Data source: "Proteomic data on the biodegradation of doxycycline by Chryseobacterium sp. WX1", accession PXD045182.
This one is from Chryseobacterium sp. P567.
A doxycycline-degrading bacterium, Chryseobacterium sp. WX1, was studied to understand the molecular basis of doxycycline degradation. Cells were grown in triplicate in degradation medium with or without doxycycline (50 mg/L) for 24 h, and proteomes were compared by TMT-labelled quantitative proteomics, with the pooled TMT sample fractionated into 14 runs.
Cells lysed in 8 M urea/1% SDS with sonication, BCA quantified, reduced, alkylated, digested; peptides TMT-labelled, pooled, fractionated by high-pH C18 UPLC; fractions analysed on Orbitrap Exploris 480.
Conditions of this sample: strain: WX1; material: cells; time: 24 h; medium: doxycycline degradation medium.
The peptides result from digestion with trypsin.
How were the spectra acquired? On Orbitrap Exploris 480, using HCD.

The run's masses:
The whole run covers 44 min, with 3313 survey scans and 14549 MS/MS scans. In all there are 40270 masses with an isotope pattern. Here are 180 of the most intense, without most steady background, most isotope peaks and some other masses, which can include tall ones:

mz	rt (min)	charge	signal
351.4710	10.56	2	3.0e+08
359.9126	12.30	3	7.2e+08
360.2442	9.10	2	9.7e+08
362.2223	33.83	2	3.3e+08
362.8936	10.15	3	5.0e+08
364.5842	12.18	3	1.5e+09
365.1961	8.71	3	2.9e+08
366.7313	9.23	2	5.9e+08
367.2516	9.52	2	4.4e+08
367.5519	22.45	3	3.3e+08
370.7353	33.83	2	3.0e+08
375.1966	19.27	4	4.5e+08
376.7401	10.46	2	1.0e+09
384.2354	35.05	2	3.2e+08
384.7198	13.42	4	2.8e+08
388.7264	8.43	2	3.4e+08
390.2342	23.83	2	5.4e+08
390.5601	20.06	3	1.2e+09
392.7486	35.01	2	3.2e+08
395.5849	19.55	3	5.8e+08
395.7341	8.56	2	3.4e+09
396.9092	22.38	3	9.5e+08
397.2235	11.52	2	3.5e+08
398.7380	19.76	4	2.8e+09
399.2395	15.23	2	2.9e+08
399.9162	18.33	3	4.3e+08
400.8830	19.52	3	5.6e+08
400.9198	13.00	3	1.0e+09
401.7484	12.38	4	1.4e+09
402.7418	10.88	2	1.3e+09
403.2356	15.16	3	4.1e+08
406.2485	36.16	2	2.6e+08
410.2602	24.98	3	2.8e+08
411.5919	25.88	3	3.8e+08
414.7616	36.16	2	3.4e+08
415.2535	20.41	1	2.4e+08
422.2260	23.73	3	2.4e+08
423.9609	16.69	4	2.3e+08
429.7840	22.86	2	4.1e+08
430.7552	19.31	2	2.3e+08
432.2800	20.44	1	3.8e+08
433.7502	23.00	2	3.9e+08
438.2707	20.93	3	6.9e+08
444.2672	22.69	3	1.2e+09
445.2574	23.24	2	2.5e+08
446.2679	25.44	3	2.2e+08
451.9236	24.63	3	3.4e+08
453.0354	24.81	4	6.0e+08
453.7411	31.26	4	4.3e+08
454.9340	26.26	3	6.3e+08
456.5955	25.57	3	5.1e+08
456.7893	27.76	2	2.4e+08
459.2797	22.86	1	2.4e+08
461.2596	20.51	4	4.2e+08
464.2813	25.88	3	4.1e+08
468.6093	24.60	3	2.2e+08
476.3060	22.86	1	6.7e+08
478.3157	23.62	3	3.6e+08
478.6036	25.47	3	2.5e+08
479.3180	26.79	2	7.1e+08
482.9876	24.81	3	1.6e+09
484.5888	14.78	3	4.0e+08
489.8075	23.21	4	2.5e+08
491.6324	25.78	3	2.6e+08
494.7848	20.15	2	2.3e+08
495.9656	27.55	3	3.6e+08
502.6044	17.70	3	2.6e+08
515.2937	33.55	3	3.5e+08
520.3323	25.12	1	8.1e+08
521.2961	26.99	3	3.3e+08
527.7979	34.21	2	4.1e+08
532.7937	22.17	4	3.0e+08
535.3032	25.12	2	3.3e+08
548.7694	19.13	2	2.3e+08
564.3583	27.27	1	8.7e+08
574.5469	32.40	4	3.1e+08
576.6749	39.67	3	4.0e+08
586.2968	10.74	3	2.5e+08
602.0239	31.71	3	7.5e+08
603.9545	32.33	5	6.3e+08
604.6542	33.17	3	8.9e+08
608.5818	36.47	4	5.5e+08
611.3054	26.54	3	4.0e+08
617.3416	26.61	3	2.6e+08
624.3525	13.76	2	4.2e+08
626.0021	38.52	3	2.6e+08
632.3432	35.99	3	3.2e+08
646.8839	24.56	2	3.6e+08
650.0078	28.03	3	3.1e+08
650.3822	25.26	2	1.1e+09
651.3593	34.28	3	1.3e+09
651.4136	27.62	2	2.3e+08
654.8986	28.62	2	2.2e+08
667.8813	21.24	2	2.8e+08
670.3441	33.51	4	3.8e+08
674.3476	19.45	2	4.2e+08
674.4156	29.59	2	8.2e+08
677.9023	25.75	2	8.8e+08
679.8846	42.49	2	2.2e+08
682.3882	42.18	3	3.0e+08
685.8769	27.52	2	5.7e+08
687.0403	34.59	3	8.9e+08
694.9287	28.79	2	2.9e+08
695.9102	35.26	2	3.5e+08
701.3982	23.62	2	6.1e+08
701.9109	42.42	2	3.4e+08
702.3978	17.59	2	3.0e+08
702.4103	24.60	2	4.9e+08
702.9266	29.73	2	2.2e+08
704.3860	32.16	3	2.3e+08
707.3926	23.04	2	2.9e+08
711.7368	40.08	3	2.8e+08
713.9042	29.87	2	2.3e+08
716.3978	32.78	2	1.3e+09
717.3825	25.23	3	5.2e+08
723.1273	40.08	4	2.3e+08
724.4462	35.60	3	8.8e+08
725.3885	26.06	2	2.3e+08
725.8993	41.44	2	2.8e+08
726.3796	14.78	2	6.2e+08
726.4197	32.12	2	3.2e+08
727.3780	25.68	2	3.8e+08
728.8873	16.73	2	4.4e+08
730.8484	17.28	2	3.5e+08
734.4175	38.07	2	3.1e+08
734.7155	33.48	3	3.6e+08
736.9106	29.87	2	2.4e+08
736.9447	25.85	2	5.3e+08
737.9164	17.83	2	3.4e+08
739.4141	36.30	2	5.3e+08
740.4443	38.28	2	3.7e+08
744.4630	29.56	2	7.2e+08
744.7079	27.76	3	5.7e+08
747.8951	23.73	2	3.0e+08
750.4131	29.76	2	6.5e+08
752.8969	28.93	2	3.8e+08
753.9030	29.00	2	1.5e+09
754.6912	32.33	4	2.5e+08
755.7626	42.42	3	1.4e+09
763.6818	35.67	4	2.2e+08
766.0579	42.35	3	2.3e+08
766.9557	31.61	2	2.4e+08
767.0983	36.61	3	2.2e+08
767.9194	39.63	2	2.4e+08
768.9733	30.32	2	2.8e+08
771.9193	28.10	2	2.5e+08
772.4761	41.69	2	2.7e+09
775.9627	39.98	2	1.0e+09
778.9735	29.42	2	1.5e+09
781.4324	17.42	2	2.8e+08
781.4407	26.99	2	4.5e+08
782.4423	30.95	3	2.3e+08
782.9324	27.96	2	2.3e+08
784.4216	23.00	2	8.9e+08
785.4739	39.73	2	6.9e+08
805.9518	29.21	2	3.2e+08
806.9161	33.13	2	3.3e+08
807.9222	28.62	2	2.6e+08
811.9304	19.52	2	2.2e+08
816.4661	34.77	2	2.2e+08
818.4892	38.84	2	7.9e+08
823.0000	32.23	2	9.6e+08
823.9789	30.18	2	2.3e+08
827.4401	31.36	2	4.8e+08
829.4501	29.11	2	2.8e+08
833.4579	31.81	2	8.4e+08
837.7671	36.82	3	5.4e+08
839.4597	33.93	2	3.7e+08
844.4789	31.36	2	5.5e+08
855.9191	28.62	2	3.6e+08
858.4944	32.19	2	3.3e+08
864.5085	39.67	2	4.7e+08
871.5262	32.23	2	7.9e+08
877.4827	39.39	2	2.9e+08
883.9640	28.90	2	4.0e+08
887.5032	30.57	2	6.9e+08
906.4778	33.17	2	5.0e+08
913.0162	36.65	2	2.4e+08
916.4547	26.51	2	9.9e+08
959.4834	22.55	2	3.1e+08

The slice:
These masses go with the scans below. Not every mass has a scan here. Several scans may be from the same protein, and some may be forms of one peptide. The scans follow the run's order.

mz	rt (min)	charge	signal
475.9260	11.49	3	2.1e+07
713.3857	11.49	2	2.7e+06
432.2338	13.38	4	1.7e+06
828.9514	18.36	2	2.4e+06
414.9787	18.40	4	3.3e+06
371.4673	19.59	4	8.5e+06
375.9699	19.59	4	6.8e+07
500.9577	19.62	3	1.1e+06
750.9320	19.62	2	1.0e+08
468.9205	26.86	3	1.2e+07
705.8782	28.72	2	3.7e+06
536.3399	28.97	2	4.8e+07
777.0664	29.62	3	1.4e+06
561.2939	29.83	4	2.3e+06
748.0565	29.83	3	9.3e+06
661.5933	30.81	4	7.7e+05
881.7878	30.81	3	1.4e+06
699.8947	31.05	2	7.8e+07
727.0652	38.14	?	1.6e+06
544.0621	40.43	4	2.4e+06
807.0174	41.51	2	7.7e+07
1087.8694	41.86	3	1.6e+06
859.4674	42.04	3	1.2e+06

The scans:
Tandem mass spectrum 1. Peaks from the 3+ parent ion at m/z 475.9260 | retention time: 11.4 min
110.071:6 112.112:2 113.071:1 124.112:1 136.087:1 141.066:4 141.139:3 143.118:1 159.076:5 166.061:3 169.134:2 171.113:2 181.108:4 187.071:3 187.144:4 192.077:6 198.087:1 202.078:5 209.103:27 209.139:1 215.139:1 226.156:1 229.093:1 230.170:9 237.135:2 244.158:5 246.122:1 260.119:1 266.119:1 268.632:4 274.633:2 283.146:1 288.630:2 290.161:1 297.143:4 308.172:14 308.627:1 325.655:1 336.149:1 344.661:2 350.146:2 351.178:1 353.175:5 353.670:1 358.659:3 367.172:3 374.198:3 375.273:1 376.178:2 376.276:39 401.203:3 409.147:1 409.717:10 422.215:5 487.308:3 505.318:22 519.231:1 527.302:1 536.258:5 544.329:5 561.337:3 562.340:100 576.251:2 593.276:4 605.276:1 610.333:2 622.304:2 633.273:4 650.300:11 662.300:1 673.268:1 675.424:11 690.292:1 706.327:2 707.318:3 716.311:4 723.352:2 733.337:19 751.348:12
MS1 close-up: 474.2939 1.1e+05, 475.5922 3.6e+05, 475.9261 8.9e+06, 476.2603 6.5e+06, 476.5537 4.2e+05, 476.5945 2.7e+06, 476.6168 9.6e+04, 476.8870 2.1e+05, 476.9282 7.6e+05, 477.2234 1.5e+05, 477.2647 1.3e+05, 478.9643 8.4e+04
Call: AHVNNGGTLGEK[+229.1629]
Confidence: 0.99
Peak labels: {"y1+": 376.276, "y2+": 505.318, "y3+": 562.340, "y4+": 675.424, "b2+": 209.103, "b3+": 308.172, "b4+": 422.215, "b5+": 536.258, "b5++": 268.632, "b6+": 593.276, "b6++": 297.143, "b7+": 650.300, "b7++": 325.655, "b8+": 751.348, "b8++": 376.178, "y2-H2O+": 487.308, "y2-H2O++": 244.158, "y3-H2O+": 544.329, "b3-H2O+": 290.161, "b5-NH3+": 519.231, "b5-NH3++": 260.119, "b6-NH3+": 576.251, "b6-NH3++": 288.630, "b7-NH3+": 633.273, "b8-H2O+": 733.337, "b8-H2O++": 367.172, "a2+": 181.108, "a7+": 622.304, "a8+": 723.352, "int. GT-H2O": 141.066, "int. LG-CO": 143.118, "int. GT": 159.076, "int. LG": 171.113, "int. GE": 187.071, "int. TL-CO": 187.144, "int. HV-CO": 209.139, "int. TL": 215.139, "int. NN": 229.093, "int. HV": 237.135, "int. HVN": 351.178, "int. TLGE": 401.203, "imm H": 110.071, "cleaved tag": 230.170}

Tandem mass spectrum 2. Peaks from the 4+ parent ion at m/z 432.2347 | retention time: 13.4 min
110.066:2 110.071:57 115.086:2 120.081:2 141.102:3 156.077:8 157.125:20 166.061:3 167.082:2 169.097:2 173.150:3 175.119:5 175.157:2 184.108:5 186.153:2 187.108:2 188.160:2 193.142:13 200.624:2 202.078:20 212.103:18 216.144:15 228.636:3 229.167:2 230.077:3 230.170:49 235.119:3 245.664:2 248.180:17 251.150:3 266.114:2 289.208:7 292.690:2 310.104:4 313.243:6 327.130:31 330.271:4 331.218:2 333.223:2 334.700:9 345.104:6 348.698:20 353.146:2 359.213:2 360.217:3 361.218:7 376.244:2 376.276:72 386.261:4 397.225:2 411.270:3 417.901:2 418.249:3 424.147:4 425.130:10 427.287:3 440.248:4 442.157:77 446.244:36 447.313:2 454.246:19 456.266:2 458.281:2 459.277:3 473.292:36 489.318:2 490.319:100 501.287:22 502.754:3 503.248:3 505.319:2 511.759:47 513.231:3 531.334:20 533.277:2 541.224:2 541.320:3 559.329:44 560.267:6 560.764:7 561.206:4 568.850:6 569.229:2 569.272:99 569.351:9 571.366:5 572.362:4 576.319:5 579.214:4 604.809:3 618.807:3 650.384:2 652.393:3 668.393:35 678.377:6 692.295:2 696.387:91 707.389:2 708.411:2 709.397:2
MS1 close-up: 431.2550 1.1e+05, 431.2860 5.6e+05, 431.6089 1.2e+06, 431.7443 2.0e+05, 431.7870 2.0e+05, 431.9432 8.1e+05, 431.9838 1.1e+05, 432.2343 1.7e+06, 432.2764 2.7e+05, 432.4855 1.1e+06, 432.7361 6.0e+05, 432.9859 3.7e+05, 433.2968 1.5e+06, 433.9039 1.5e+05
Call: [+229.1629]-SEIHPNDDVNK[+229.1629]
Confidence: 0.99
Peak labels: {"y1+": 376.276, "y2+": 490.319, "y2++": 245.664, "b2+": 446.244, "b3+": 559.329, "b4+": 696.387, "b4++": 348.698, "b5++": 397.225, "b6++": 454.246, "b7++": 511.759, "b8++": 569.272, "b9++": 618.807, "y2-NH3+": 473.292, "y3-NH3+": 572.362, "b3-H2O+": 541.320, "b4-H2O+": 678.377, "b7-H2O++": 502.754, "b7-NH3++": 503.248, "b8-H2O++": 560.267, "b8-NH3++": 560.764, "a1+": 289.208, "a2+": 418.249, "a3+": 531.334, "a4+": 668.393, "int. PN-CO": 184.108, "int. PN": 212.103, "int. ND": 230.077, "int. HP": 235.119, "int. IH": 251.150, "int. PND": 327.130, "int. NDD": 345.104, "int. PNDD": 442.157, "int. PNDDV": 541.224, "imm H": 110.071, "cleaved tag": 230.170}

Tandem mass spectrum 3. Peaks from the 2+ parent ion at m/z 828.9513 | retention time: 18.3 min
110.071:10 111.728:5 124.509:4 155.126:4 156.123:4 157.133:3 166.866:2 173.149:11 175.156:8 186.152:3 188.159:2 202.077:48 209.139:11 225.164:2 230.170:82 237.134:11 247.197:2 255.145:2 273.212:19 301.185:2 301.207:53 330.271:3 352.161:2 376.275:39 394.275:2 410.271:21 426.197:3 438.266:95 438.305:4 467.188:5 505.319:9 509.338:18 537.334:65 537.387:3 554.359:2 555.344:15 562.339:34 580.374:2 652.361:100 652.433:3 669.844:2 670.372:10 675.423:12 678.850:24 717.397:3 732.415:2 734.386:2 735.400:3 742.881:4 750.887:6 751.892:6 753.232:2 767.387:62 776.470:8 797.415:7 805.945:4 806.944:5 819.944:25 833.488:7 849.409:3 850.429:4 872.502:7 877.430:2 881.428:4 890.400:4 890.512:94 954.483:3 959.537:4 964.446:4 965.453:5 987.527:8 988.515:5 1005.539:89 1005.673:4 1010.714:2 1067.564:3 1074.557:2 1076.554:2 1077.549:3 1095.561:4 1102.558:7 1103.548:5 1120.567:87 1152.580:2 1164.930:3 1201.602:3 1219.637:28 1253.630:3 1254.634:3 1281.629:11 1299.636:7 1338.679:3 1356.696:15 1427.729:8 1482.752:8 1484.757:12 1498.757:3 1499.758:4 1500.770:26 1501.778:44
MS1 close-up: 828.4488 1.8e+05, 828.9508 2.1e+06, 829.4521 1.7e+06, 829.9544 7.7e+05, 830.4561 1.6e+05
Against scan 1, this peptide measures about 231.13 Da heavier. Shared peaks include that scan's y1+, y2+, y3+ and y4+. Moved by the same mass: scan 1's b5+ to 767.387, b7+ to 881.428.
Call: [+229.1629]-AHVN[+0.9840]N[+0.9840]GGTLGEK[+229.1629]
Confidence: 0.99
Peak labels: {"y1+": 376.275, "y2+": 505.319, "y3+": 562.339, "y4+": 675.423, "y5+": 776.470, "y6+": 833.488, "y7+": 890.512, "y8+": 1005.539, "y9+": 1120.567, "y10+": 1219.637, "y11+": 1356.696, "y11++": 678.850, "b1+": 301.207, "b2+": 438.266, "b3+": 537.334, "b4+": 652.361, "b5+": 767.387, "b7+": 881.428, "b9+": 1095.561, "b10+": 1152.580, "b11+": 1281.629, "y7-H2O+": 872.502, "y8-H2O+": 987.527, "y8-NH3+": 988.515, "y9-H2O+": 1102.558, "y9-NH3+": 1103.548, "y11-H2O+": 1338.679, "y11-H2O++": 669.844, "b8-NH3+": 965.453, "b9-H2O+": 1077.549, "a1+": 273.212, "a2+": 410.271, "a3+": 509.338, "a9+": 1067.564, "a11+": 1253.630, "prec-H2O++": 819.944, "int. HV-CO": 209.139, "int. HV": 237.134, "int. HVN[+0.9840]": 352.161, "int. HVN[+0.9840]N[+0.9840]": 467.188, "imm H": 110.071, "cleaved tag": 230.170, "a11+ isotope": 1254.634}

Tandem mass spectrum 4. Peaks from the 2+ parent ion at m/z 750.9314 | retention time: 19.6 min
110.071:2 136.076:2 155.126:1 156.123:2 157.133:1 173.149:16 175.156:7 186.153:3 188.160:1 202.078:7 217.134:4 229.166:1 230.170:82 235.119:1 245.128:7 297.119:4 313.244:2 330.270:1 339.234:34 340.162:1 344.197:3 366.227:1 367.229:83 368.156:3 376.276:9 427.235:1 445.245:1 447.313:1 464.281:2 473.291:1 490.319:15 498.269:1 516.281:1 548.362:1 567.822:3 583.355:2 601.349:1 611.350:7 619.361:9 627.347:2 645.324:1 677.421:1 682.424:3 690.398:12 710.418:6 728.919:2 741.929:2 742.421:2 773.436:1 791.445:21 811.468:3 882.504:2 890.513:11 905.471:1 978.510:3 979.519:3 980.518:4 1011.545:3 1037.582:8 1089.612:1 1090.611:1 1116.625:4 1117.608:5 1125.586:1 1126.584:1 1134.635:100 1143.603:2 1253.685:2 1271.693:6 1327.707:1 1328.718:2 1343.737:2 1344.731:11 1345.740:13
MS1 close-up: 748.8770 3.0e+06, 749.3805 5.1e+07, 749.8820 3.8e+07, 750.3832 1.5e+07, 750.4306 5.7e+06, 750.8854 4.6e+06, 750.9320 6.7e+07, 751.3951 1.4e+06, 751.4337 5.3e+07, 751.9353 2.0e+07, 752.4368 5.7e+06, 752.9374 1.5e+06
Call: [+229.1629]-HPFVTAENK[+229.1629]
Confidence: 0.99
Peak labels: {"y1+": 376.276, "y2+": 490.319, "y3+": 619.361, "y4+": 690.398, "y5+": 791.445, "y6+": 890.513, "y7+": 1037.582, "y8+": 1134.635, "y8++": 567.822, "b1+": 367.229, "b2+": 464.281, "b3+": 611.350, "b4+": 710.418, "b5+": 811.468, "b6+": 882.504, "b7+": 1011.545, "b8+": 1125.586, "y2-NH3+": 473.291, "y3-H2O+": 601.349, "y5-H2O+": 773.436, "y8-H2O+": 1116.625, "y8-NH3+": 1117.608, "a1+": 339.234, "a3+": 583.355, "a4+": 682.424, "prec-H2O++": 741.929, "prec-NH3++": 742.421, "int. PF-CO": 217.134, "int. PF": 245.128, "int. PFV": 344.197, "int. PFVT": 445.245, "int. PFVTA": 516.281, "int. PFVTAE": 645.324, "imm H": 110.071, "cleaved tag": 230.170, "b8+ isotope": 1126.584}

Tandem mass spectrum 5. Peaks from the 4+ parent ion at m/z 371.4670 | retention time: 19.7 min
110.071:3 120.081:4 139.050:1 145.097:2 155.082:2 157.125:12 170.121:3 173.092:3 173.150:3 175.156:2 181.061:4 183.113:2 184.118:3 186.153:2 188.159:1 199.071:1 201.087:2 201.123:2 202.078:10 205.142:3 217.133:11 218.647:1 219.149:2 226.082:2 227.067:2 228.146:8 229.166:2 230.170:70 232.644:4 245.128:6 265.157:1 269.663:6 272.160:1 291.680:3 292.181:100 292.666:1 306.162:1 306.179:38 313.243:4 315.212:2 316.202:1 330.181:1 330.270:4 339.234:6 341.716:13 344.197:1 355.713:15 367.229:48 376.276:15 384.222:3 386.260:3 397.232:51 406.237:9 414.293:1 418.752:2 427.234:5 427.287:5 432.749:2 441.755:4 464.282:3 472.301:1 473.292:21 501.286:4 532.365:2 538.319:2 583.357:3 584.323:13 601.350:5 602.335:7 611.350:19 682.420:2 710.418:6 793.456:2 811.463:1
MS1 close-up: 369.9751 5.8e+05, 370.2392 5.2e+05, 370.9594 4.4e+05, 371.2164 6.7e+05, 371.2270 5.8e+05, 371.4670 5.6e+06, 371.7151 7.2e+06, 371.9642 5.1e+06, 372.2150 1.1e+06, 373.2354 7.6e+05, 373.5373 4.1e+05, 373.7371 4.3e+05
Compared with scan 4, this peptide measures about 18.01 Da lighter. Shared peaks include scan 4's b1+, b2+, b3+, b4+, b5+ and y1+. Moved by the same mass: that scan's y3+ to 601.350.
Call: [+229.1629]-HPFVTAE[-18.0106]NK[+229.1629]
Confidence: 0.50
Next best: [+229.1629]-HPFVT[-18.0106]AENK[+229.1629], probability 0.35
Peak labels (top candidate): {"y1+": 376.276, "y3+": 601.350, "b1+": 367.229, "b1++": 184.118, "b2+": 464.282, "b2++": 232.644, "b3+": 611.350, "b3++": 306.179, "b4+": 710.418, "b4++": 355.713, "b5+": 811.463, "b5++": 406.237, "b6++": 441.755, "y2-NH3+": 473.292, "y3-NH3+": 584.323, "y3-NH3++": 292.666, "y7-H2O++": 501.286, "b5-H2O+": 793.456, "b5-H2O++": 397.232, "b6-H2O++": 432.749, "a1+": 339.234, "a3+": 583.357, "a4+": 682.420, "int. TA-CO": 145.097, "int. TA-H2O": 155.082, "int. TA": 173.092, "int. VT-H2O": 183.113, "int. VT": 201.123, "int. PF-CO": 217.133, "int. E[-18.0106]N": 226.082, "int. PF": 245.128, "int. VTA": 272.160, "int. PFV": 344.197, "imm H": 110.071, "imm F": 120.081, "cleaved tag": 230.170}

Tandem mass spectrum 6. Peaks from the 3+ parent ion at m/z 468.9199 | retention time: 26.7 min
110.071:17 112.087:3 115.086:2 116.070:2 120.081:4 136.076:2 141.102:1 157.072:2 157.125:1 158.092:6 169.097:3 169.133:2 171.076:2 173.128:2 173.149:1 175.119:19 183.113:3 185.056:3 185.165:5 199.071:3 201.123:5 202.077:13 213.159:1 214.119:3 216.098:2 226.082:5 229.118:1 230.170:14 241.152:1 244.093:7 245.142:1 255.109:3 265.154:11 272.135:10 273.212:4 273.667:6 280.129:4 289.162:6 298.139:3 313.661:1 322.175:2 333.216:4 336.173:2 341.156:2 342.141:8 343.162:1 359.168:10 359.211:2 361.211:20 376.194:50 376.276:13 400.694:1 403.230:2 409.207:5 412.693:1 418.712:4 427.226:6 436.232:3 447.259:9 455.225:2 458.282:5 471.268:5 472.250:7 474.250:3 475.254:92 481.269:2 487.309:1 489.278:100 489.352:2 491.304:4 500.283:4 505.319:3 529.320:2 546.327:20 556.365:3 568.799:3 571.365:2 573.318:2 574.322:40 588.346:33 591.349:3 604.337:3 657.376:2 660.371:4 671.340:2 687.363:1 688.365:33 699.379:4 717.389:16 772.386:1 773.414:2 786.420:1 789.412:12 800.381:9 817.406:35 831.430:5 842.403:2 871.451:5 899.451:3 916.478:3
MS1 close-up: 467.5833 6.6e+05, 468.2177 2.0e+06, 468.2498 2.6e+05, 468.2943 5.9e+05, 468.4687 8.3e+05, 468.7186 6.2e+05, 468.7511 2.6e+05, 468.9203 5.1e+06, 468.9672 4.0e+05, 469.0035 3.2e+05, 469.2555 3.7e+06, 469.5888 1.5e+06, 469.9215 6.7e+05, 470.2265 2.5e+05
Call: [+229.1629]-MNVNEVISNR
Confidence: 0.99
Peak labels: {"y1+": 175.119, "y2+": 289.162, "y3+": 376.194, "y4+": 489.278, "y4++": 245.142, "y5+": 588.346, "y6+": 717.389, "y7+": 831.430, "b1+": 361.211, "b2+": 475.254, "b3+": 574.322, "b4+": 688.365, "b5+": 817.406, "b6+": 916.478, "y1-NH3+": 158.092, "y2-NH3+": 272.135, "y3-NH3+": 359.168, "y4-H2O+": 471.268, "y4-NH3+": 472.250, "y6-H2O+": 699.379, "b4-NH3+": 671.340, "b5-NH3+": 800.381, "b6-NH3+": 899.451, "a1+": 333.216, "a2+": 447.259, "a3+": 546.327, "a4+": 660.371, "a5+": 789.412, "int. IS-CO": 173.128, "int. IS-H2O": 183.113, "int. VI-CO": 185.165, "int. IS": 201.123, "int. VI": 213.159, "int. NV": 214.119, "int. NE-CO": 216.098, "int. NE-H2O": 226.082, "int. EV": 229.118, "int. NE": 244.093, "int. VNE": 343.162, "imm R-NH3": 112.087, "cleaved tag": 230.170}

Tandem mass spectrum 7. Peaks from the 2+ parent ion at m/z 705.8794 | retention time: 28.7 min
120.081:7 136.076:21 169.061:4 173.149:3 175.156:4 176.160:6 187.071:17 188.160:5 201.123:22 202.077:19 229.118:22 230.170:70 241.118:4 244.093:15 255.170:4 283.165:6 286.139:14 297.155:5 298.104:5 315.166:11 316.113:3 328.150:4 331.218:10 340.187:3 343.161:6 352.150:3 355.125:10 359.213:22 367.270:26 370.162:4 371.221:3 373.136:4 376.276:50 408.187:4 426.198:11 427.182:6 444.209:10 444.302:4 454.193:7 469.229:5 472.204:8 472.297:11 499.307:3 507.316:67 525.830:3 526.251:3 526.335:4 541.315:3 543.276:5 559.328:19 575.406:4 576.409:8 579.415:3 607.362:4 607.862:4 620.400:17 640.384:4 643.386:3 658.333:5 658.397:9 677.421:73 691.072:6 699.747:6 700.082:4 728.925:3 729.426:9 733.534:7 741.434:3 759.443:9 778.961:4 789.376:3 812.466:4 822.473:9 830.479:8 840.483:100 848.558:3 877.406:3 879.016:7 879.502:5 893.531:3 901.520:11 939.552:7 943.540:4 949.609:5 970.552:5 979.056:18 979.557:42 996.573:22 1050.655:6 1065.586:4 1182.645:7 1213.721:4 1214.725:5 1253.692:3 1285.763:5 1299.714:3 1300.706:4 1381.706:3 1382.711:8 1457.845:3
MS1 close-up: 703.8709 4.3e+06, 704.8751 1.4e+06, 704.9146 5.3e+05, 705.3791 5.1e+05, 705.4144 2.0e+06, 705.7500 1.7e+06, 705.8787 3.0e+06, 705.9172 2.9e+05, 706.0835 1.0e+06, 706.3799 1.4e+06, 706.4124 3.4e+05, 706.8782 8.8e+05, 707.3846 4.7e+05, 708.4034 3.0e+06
Call: VEGEGVYGIMK[+229.1629]
Confidence: 0.99
Peak labels: {"y1+": 376.276, "y2+": 507.316, "y3+": 620.400, "y4+": 677.421, "y5+": 840.483, "y6+": 939.552, "y7+": 996.573, "y9+": 1182.645, "b2+": 229.118, "b3+": 286.139, "b5+": 472.204, "b5-H2O+": 454.193, "a2+": 201.123, "a5+": 444.209, "int. EG-H2O": 169.061, "int. EG": 187.071, "int. GEG": 244.093, "int. EGE-H2O": 298.104, "int. EGE": 316.113, "int. GEGV": 343.161, "int. EGEG": 373.136, "imm Y": 136.076, "cleaved tag": 230.170}

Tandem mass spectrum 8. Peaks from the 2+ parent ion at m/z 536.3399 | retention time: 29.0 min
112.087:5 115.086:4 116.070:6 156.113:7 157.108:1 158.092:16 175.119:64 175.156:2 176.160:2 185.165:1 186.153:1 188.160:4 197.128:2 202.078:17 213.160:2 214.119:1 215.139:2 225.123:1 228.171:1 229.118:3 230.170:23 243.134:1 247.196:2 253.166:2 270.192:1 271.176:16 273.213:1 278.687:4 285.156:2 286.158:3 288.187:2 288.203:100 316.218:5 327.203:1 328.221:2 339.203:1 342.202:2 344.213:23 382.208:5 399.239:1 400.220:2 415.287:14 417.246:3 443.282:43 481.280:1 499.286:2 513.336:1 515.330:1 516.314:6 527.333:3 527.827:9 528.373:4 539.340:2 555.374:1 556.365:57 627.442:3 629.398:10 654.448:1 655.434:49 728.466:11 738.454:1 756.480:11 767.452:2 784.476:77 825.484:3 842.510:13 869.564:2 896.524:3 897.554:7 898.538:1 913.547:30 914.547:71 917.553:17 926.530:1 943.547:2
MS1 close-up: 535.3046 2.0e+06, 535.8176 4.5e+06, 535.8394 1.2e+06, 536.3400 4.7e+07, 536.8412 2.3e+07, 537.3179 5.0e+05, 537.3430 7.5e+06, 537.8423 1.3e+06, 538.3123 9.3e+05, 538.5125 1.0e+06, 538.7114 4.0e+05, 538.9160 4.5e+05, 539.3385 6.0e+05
Call: [+229.1629]-NVIVELR
Confidence: 0.99
Peak labels: {"y1+": 175.119, "y2+": 288.203, "y3+": 417.246, "y4+": 516.314, "y5+": 629.398, "y6+": 728.466, "b1+": 344.213, "b2+": 443.282, "b3+": 556.365, "b4+": 655.434, "b5+": 784.476, "b6+": 897.554, "y1-H2O+": 157.108, "y1-NH3+": 158.092, "y2-H2O+": 270.192, "y2-NH3+": 271.176, "y3-H2O+": 399.239, "y3-NH3+": 400.220, "y4-NH3+": 499.286, "b3-NH3+": 539.340, "b5-NH3+": 767.452, "a1+": 316.218, "a2+": 415.287, "a3+": 528.373, "a4+": 627.442, "a5+": 756.480, "a6+": 869.564, "prec-H2O++": 527.333, "prec-NH3++": 527.827, "int. VI-CO": 185.165, "int. VI": 213.160, "int. EL-CO": 215.139, "int. EL-H2O": 225.123, "int. VE": 229.118, "int. EL": 243.134, "int. IVE": 342.202, "imm R-NH3": 112.087, "cleaved tag": 230.170}

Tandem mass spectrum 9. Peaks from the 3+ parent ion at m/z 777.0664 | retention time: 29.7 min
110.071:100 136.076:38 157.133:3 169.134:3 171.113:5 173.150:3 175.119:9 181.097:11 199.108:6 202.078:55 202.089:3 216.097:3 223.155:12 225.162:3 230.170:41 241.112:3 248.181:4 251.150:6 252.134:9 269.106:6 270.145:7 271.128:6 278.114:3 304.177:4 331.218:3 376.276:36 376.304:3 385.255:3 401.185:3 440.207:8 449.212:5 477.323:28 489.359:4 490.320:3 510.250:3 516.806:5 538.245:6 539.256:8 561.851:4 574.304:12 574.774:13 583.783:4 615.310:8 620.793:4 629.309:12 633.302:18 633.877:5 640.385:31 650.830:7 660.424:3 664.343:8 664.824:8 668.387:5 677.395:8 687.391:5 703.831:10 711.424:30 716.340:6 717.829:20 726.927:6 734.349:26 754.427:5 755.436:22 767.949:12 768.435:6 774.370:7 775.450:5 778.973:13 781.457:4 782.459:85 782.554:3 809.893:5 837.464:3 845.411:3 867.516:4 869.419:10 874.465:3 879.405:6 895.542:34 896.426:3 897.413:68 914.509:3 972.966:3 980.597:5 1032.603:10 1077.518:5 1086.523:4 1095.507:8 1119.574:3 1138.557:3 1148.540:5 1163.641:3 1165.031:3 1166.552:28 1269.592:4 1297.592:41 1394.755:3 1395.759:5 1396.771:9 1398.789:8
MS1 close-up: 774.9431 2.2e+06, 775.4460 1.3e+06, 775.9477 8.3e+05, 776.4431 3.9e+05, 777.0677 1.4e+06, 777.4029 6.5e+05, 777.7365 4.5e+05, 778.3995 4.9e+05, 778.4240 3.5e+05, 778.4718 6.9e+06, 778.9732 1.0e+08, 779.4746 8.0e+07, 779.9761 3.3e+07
Call: [+229.1629]-SSNDTYPTAMHIAAYTK[+229.1629]
Confidence: 0.99
Peak labels: {"y1+": 376.276, "y2+": 477.323, "y3+": 640.385, "y4+": 711.424, "y5+": 782.459, "y6+": 895.542, "y7+": 1032.603, "y7++": 516.806, "y8+": 1163.641, "b4+": 633.302, "b5+": 734.349, "b6+": 897.413, "b8+": 1095.507, "b9+": 1166.552, "b10+": 1297.592, "b11++": 717.829, "b12++": 774.370, "b13++": 809.893, "b14++": 845.411, "b5-H2O+": 716.340, "b6-H2O+": 879.405, "b9-H2O+": 1148.540, "a6+": 869.419, "a9+": 1138.557, "a10+": 1269.592, "int. PT-CO": 171.113, "int. PT-H2O": 181.097, "int. PT": 199.108, "int. HI-CO": 223.155, "int. MH-CO": 241.112, "int. HI": 251.150, "int. PTA-H2O": 252.134, "int. MH": 269.106, "int. PTA": 270.145, "int. PTAM": 401.185, "int. PTAMH": 538.245, "imm H": 110.071, "imm Y": 136.076, "cleaved tag": 230.170}

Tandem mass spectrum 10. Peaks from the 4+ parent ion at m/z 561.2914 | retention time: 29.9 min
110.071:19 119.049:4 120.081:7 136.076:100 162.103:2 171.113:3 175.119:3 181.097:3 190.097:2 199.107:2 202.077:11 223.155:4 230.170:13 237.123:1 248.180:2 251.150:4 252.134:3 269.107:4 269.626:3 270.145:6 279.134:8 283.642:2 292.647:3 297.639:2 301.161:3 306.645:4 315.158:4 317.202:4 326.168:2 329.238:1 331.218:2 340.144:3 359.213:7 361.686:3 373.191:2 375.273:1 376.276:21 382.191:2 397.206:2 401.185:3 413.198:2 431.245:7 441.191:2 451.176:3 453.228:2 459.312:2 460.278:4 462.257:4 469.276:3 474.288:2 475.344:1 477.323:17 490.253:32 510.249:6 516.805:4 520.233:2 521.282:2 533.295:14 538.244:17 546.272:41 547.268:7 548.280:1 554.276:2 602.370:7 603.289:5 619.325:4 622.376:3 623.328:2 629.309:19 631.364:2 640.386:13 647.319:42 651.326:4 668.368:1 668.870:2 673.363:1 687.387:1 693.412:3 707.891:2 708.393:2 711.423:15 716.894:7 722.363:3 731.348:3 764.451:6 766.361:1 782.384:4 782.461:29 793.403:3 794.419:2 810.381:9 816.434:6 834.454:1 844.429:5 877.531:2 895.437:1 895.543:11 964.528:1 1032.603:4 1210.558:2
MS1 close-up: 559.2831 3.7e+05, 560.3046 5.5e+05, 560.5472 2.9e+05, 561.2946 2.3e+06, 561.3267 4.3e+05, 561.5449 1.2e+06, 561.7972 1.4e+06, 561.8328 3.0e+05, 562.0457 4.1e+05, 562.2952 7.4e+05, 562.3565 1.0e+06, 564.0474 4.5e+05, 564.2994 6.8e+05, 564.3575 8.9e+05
Relative to scan 9, this peptide measures about 87.04 Da lighter. The peaks in common include that scan's y1+, y2+, y3+, y4+, y5+, y6+, y7+ and y7++. Shifted by that mass: scan 9's b4+ to 546.272 (b3+ here), b5+ to 647.319 (b4+ here), b6+ to 810.381 (b5+ here), b10+ to 1210.558 (b9+ here).
Call: [+229.1629]-SNDTYPTAMHIAAYTK[+229.1629]
Confidence: 0.90
Peak labels: {"y1+": 376.276, "y2+": 477.323, "y3+": 640.386, "y4+": 711.423, "y5+": 782.461, "y6+": 895.543, "y7+": 1032.603, "y7++": 516.805, "y10++": 668.368, "y11++": 716.894, "b1+": 317.202, "b2+": 431.245, "b3+": 546.272, "b4+": 647.319, "b5+": 810.381, "b9+": 1210.558, "y2-H2O+": 459.312, "y3-H2O+": 622.376, "y4-H2O+": 693.412, "y5-H2O+": 764.451, "y6-H2O+": 877.531, "y11-H2O++": 707.891, "b4-H2O+": 629.309, "a4+": 619.325, "a5+": 782.384, "int. PT-CO": 171.113, "int. PT-H2O": 181.097, "int. PT": 199.107, "int. HI-CO": 223.155, "int. HI": 251.150, "int. PTA-H2O": 252.134, "int. MH": 269.107, "int. PTA": 270.145, "int. AMH": 340.144, "int. MHI": 382.191, "int. PTAM": 401.185, "int. TAMH": 441.191, "int. AMHI": 453.228, "int. PTAMH": 538.244, "int. PTAMHI": 651.326, "imm H": 110.071, "imm Y": 136.076, "cleaved tag": 230.170, "y10++ isotope": 668.870, "y11-H2O++ isotope": 708.393}

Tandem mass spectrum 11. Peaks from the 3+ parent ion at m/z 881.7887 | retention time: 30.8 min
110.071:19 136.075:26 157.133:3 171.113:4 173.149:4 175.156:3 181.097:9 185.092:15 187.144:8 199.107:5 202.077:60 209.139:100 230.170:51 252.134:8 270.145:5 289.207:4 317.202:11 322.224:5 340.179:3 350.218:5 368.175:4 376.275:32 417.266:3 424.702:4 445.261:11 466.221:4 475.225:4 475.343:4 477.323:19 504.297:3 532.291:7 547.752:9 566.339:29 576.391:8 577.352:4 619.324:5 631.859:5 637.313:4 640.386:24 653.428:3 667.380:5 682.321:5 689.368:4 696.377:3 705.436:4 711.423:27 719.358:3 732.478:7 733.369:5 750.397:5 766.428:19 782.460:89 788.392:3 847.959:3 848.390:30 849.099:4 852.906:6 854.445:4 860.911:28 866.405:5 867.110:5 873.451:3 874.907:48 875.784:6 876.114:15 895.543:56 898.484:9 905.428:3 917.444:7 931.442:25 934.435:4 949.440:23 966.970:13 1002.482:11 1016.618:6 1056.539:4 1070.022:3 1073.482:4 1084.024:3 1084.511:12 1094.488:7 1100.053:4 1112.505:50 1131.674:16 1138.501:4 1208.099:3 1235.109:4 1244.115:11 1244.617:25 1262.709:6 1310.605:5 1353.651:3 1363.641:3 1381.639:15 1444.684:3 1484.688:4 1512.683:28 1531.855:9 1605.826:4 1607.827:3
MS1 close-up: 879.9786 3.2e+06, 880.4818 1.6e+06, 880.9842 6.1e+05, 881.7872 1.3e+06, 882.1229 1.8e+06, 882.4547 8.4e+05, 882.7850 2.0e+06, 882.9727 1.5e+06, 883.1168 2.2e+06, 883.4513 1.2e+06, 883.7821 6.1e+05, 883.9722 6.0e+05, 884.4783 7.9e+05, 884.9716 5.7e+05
Call: [+229.1629]-SQSSNDTYPTAMHIAAYTK[+229.1629]V
Confidence: 0.99
Peak labels: {"y2+": 475.343, "y3+": 576.391, "y8+": 1131.674, "y8++": 566.339, "y9+": 1262.709, "y9++": 631.859, "y10++": 667.380, "y12+": 1531.855, "y12++": 766.428, "y13++": 847.959, "y14++": 898.484, "y17++": 1056.539, "y18++": 1100.053, "b1+": 317.202, "b2+": 445.261, "b3+": 532.291, "b4+": 619.324, "b5+": 733.369, "b6+": 848.390, "b7+": 949.440, "b8+": 1112.505, "b10+": 1310.605, "b11+": 1381.639, "b12+": 1512.683, "b15++": 917.444, "b8-H2O+": 1094.488, "b11-H2O+": 1363.641, "a1+": 289.207, "a2+": 417.266, "a3+": 504.297, "a8+": 1084.511, "a11+": 1353.651, "a12+": 1484.688, "prec-H2O+++": 875.784, "prec-NH3+++": 876.114, "int. PTA-H2O": 252.134, "int. PTA": 270.145, "imm H": 110.071, "imm Y": 136.075, "cleaved tag": 230.170}

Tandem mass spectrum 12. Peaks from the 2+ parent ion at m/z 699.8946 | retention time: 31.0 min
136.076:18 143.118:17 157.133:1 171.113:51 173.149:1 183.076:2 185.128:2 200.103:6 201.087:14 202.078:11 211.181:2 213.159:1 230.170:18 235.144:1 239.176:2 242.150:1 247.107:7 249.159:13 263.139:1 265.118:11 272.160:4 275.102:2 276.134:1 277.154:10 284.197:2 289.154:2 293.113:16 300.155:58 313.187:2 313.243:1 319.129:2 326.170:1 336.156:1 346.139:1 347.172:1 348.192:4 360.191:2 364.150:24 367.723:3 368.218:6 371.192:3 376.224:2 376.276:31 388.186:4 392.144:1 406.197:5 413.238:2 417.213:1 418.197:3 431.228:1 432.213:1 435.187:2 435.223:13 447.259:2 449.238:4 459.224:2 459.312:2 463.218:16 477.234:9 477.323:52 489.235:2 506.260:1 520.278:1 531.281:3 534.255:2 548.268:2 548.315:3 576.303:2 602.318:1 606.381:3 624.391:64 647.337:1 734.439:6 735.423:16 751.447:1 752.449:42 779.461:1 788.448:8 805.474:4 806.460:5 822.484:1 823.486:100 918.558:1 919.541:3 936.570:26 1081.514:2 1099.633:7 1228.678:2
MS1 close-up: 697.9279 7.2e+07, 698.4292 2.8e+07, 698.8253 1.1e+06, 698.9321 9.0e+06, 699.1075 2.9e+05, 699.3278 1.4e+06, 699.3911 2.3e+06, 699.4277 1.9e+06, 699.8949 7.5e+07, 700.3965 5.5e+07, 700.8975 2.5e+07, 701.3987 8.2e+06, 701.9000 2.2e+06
Call: VAEYIAQFTK[+229.1629]
Confidence: 0.99
Peak labels: {"y1+": 376.276, "y2+": 477.323, "y3+": 624.391, "y4+": 752.449, "y5+": 823.486, "y6+": 936.570, "y7+": 1099.633, "y8+": 1228.678, "b2+": 171.113, "b3+": 300.155, "b4+": 463.218, "b5+": 576.303, "b6+": 647.337, "y2-H2O+": 459.312, "y3-H2O+": 606.381, "y4-H2O+": 734.439, "y4-NH3+": 735.423, "y5-H2O+": 805.474, "y5-NH3+": 806.460, "y6-H2O+": 918.558, "y6-NH3+": 919.541, "a2+": 143.118, "a3+": 272.160, "a4+": 435.223, "int. IA-CO": 157.133, "int. AE-H2O": 183.076, "int. IA": 185.128, "int. AQ": 200.103, "int. AE": 201.087, "int. YI-CO": 249.159, "int. EY-CO": 265.118, "int. EY-H2O": 275.102, "int. QF": 276.134, "int. YI": 277.154, "int. EY": 293.113, "int. IAQ": 313.187, "int. AEY-H2O": 346.139, "int. AQF": 347.172, "int. YIA": 348.192, "int. AEY": 364.150, "int. EYI-H2O": 388.186, "int. EYI": 406.197, "int. AEYI": 477.234, "imm Y": 136.076, "cleaved tag": 230.170}

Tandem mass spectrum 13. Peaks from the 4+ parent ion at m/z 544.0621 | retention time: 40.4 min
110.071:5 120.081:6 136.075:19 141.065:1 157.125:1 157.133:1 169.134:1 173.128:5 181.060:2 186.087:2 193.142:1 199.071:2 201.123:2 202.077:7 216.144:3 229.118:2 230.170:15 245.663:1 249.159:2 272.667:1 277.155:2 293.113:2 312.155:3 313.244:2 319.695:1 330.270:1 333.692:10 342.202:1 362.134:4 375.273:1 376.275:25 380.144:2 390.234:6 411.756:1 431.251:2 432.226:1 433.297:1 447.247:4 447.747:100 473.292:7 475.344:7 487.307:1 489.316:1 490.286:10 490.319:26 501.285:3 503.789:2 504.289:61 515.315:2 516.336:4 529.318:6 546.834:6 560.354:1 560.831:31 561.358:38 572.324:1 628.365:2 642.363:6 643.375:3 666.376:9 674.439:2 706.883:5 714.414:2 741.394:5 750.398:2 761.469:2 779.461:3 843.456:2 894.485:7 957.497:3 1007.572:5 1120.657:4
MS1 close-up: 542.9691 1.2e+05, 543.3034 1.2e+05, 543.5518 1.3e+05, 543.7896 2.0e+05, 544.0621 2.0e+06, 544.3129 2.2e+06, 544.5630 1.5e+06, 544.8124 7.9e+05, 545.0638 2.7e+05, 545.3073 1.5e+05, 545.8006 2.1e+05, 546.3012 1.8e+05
Call: [+229.1629]-GLEHIDILYESIANK[+229.1629]
Confidence: 0.99
Peak labels: {"y1+": 376.275, "y2+": 490.319, "y2++": 245.663, "y3+": 561.358, "y4+": 674.439, "y5+": 761.469, "b3+": 529.318, "b4+": 666.376, "b4++": 333.692, "b5+": 779.461, "b5++": 390.234, "b6+": 894.485, "b6++": 447.747, "b7+": 1007.572, "b7++": 504.289, "b8+": 1120.657, "b8++": 560.831, "b9++": 642.363, "b10++": 706.883, "b11++": 750.398, "y2-NH3+": 473.292, "y3-NH3++": 272.667, "b11-H2O++": 741.394, "int. SI-CO": 173.128, "int. AN": 186.087, "int. SI": 201.123, "int. ID": 229.118, "int. LY-CO": 249.159, "int. LY": 277.155, "int. YE": 293.113, "int. IDI": 342.202, "int. YES-H2O": 362.134, "int. YES": 380.144, "imm H": 110.071, "imm Y": 136.075, "cleaved tag": 230.170}

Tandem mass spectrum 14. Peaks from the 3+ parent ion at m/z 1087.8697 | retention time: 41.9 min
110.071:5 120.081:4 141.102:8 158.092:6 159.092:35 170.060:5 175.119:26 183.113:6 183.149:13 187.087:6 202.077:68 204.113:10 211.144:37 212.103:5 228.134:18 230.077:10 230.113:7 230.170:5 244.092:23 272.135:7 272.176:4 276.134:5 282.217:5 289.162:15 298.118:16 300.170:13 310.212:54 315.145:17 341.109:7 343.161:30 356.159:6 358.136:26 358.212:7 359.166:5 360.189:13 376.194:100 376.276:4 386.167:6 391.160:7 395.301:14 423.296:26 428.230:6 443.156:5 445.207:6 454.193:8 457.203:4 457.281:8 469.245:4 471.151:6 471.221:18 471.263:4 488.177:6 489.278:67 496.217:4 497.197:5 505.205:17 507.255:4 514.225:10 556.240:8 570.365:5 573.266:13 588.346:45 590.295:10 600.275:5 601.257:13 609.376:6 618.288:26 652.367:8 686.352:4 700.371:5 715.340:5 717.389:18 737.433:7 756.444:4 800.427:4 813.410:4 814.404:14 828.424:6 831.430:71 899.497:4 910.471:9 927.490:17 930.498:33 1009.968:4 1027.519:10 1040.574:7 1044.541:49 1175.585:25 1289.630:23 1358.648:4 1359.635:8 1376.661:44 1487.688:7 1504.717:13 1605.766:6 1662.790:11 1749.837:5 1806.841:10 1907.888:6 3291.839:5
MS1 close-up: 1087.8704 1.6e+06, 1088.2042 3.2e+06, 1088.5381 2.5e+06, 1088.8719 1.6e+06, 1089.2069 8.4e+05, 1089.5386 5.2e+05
Against scan 6, this peptide measures about 1856.85 Da heavier. Shared peaks include that scan's y1+, y2+, y3+, y4+, y5+, y6+ and y7+.
Call: LNDQFPLVIWQTGSGTQSNMNVNEVISNR
Confidence: 0.99
Peak labels: {"y1+": 175.119, "y2+": 289.162, "y3+": 376.194, "y4+": 489.278, "y5+": 588.346, "y6+": 717.389, "y7+": 831.430, "y8+": 930.498, "y9+": 1044.541, "y10+": 1175.585, "y11+": 1289.630, "y12+": 1376.661, "y13+": 1504.717, "y14+": 1605.766, "y15+": 1662.790, "y17+": 1806.841, "y18+": 1907.888, "b2+": 228.134, "b3+": 343.161, "b4+": 471.221, "b5+": 618.288, "b6+": 715.340, "b7+": 828.424, "b8+": 927.490, "b9+": 1040.574, "y1-NH3+": 158.092, "y2-NH3+": 272.135, "y3-NH3+": 359.166, "y4-H2O+": 471.263, "y7-NH3+": 814.404, "y9-NH3+": 1027.519, "y12-H2O+": 1358.648, "y12-NH3+": 1359.635, "y13-NH3+": 1487.688, "y19-NH3++": 1009.968, "b4-NH3+": 454.193, "b5-H2O+": 600.275, "b5-NH3+": 601.257, "b8-NH3+": 910.471, "a5+": 590.295, "a7+": 800.427, "a8+": 899.497, "int. PL-CO": 183.149, "int. PL": 211.144, "int. QT-H2O": 212.103, "int. ND": 230.077, "int. QT": 230.113, "int. DQ": 244.092, "int. IW-CO": 272.176, "int. QF": 276.134, "int. IW": 300.170, "int. PLV": 310.212, "int. WQ": 315.145, "int. NDQ": 358.136, "int. FPL": 358.212, "int. DQF": 391.160, "int. PLVI": 423.296, "int. IWQ": 428.230, "int. NVNE": 457.203, "int. FPLV": 457.281, "int. NDQF": 505.205, "int. PLVIW": 609.376, "int. PLVIWQ": 737.433, "imm F": 120.081, "imm W": 159.092}

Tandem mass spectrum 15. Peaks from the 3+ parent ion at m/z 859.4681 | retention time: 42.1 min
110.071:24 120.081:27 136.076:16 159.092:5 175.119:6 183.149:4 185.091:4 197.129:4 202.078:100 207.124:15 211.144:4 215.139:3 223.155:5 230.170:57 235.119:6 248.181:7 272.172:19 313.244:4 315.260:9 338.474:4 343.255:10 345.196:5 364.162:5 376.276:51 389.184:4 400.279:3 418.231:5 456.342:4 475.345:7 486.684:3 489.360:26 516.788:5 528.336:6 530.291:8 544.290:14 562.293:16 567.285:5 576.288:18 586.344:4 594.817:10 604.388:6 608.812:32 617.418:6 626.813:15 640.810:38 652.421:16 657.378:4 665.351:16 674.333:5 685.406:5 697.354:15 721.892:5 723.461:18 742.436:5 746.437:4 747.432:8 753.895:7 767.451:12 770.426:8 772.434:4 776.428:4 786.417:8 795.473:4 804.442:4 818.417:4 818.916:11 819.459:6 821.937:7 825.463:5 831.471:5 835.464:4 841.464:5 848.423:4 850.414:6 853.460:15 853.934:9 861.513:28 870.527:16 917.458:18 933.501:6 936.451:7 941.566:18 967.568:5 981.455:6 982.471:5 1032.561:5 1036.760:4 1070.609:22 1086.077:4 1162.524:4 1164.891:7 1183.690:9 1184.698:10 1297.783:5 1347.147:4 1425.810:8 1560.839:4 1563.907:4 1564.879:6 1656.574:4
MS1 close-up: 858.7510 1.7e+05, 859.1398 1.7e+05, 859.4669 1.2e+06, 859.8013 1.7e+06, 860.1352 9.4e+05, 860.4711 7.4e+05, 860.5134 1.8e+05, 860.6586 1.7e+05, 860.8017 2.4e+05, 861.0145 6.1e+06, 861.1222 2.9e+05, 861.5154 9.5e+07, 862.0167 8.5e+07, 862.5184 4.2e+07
Call: [+229.1629]-IGPEGSM[+15.9949]PHEIIEAFAYLK[+229.1629]
Confidence: 0.99
Peak labels: {"y1+": 376.276, "y2+": 489.360, "y3+": 652.421, "y4+": 723.461, "y5+": 870.527, "y6+": 941.566, "y7+": 1070.609, "y8+": 1183.690, "y10+": 1425.810, "b1+": 343.255, "b2+": 400.279, "b6+": 770.426, "b7+": 917.458, "b9++": 576.288, "b10++": 640.810, "b11++": 697.354, "b12++": 753.895, "b13++": 818.417, "b14++": 853.934, "b9-H2O++": 567.285, "a1+": 315.260, "prec-H2O+++": 853.460, "int. PHE": 364.162, "imm H": 110.071, "imm F": 120.081, "imm Y": 136.076, "cleaved tag": 230.170, "y8+ isotope": 1184.698}

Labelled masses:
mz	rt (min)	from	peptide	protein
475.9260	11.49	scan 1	AHVNNGGTLGEK[+229.1629]	fumC
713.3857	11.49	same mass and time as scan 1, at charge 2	AHVNNGGTLGEK[+229.1629]	fumC
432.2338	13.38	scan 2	[+229.1629]-SEIHPNDDVNK[+229.1629]	fumC
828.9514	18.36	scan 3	[+229.1629]-AHVN[+0.9840]N[+0.9840]GGTLGEK[+229.1629]	fumC
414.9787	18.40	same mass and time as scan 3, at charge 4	[+229.1629]-AHVN[+0.9840]N[+0.9840]GGTLGEK[+229.1629]	fumC
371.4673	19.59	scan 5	[+229.1629]-HPFVTAE[-18.0106]NK[+229.1629] (site uncertain)	fumC
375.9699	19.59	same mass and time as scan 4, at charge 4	[+229.1629]-HPFVTAENK[+229.1629]	fumC
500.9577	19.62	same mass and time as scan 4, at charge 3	[+229.1629]-HPFVTAENK[+229.1629]	fumC
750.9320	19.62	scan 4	[+229.1629]-HPFVTAENK[+229.1629]	fumC
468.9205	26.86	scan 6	[+229.1629]-MNVNEVISNR	fumC
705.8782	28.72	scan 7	VEGEGVYGIMK[+229.1629]	prfA
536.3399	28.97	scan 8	[+229.1629]-NVIVELR	prfA
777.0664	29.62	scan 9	[+229.1629]-SSNDTYPTAMHIAAYTK[+229.1629]	fumC
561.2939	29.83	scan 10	[+229.1629]-SNDTYPTAMHIAAYTK[+229.1629]	fumC
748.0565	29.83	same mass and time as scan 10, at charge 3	[+229.1629]-SNDTYPTAMHIAAYTK[+229.1629]	fumC
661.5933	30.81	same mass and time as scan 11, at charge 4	[+229.1629]-SQSSNDTYPTAMHIAAYTK[+229.1629]V	fumC
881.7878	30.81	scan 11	[+229.1629]-SQSSNDTYPTAMHIAAYTK[+229.1629]V	fumC
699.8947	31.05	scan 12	VAEYIAQFTK[+229.1629]	fumC
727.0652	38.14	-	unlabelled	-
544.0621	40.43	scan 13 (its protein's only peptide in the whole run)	[+229.1629]-GLEHIDILYESIANK[+229.1629]	WYL domain-containing protein (A0AAD0Z043) (rests on one peptide)
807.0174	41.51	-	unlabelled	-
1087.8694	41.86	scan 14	LNDQFPLVIWQTGSGTQSNMNVNEVISNR	fumC
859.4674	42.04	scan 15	[+229.1629]-IGPEGSM[+15.9949]PHEIIEAFAYLK[+229.1629]	fumC

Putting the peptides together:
- Scans 1, 2, 3, 4, 5, 6, 9, 10, 11, 12, 14 and 15: 10 peptides of Fumarate hydratase class II (fumC, A0A411DP64, Chryseobacterium indologenes). These scans cover residues 34-52, 85-156 and 246-264 of its 464 residues.
- Scans 7 and 8: 2 peptides of Peptide chain release factor 1 (prfA, A0A1Z3W5R8, Chryseobacterium indologenes). These scans cover residues 113-119 and 168-178 of its 361 residues.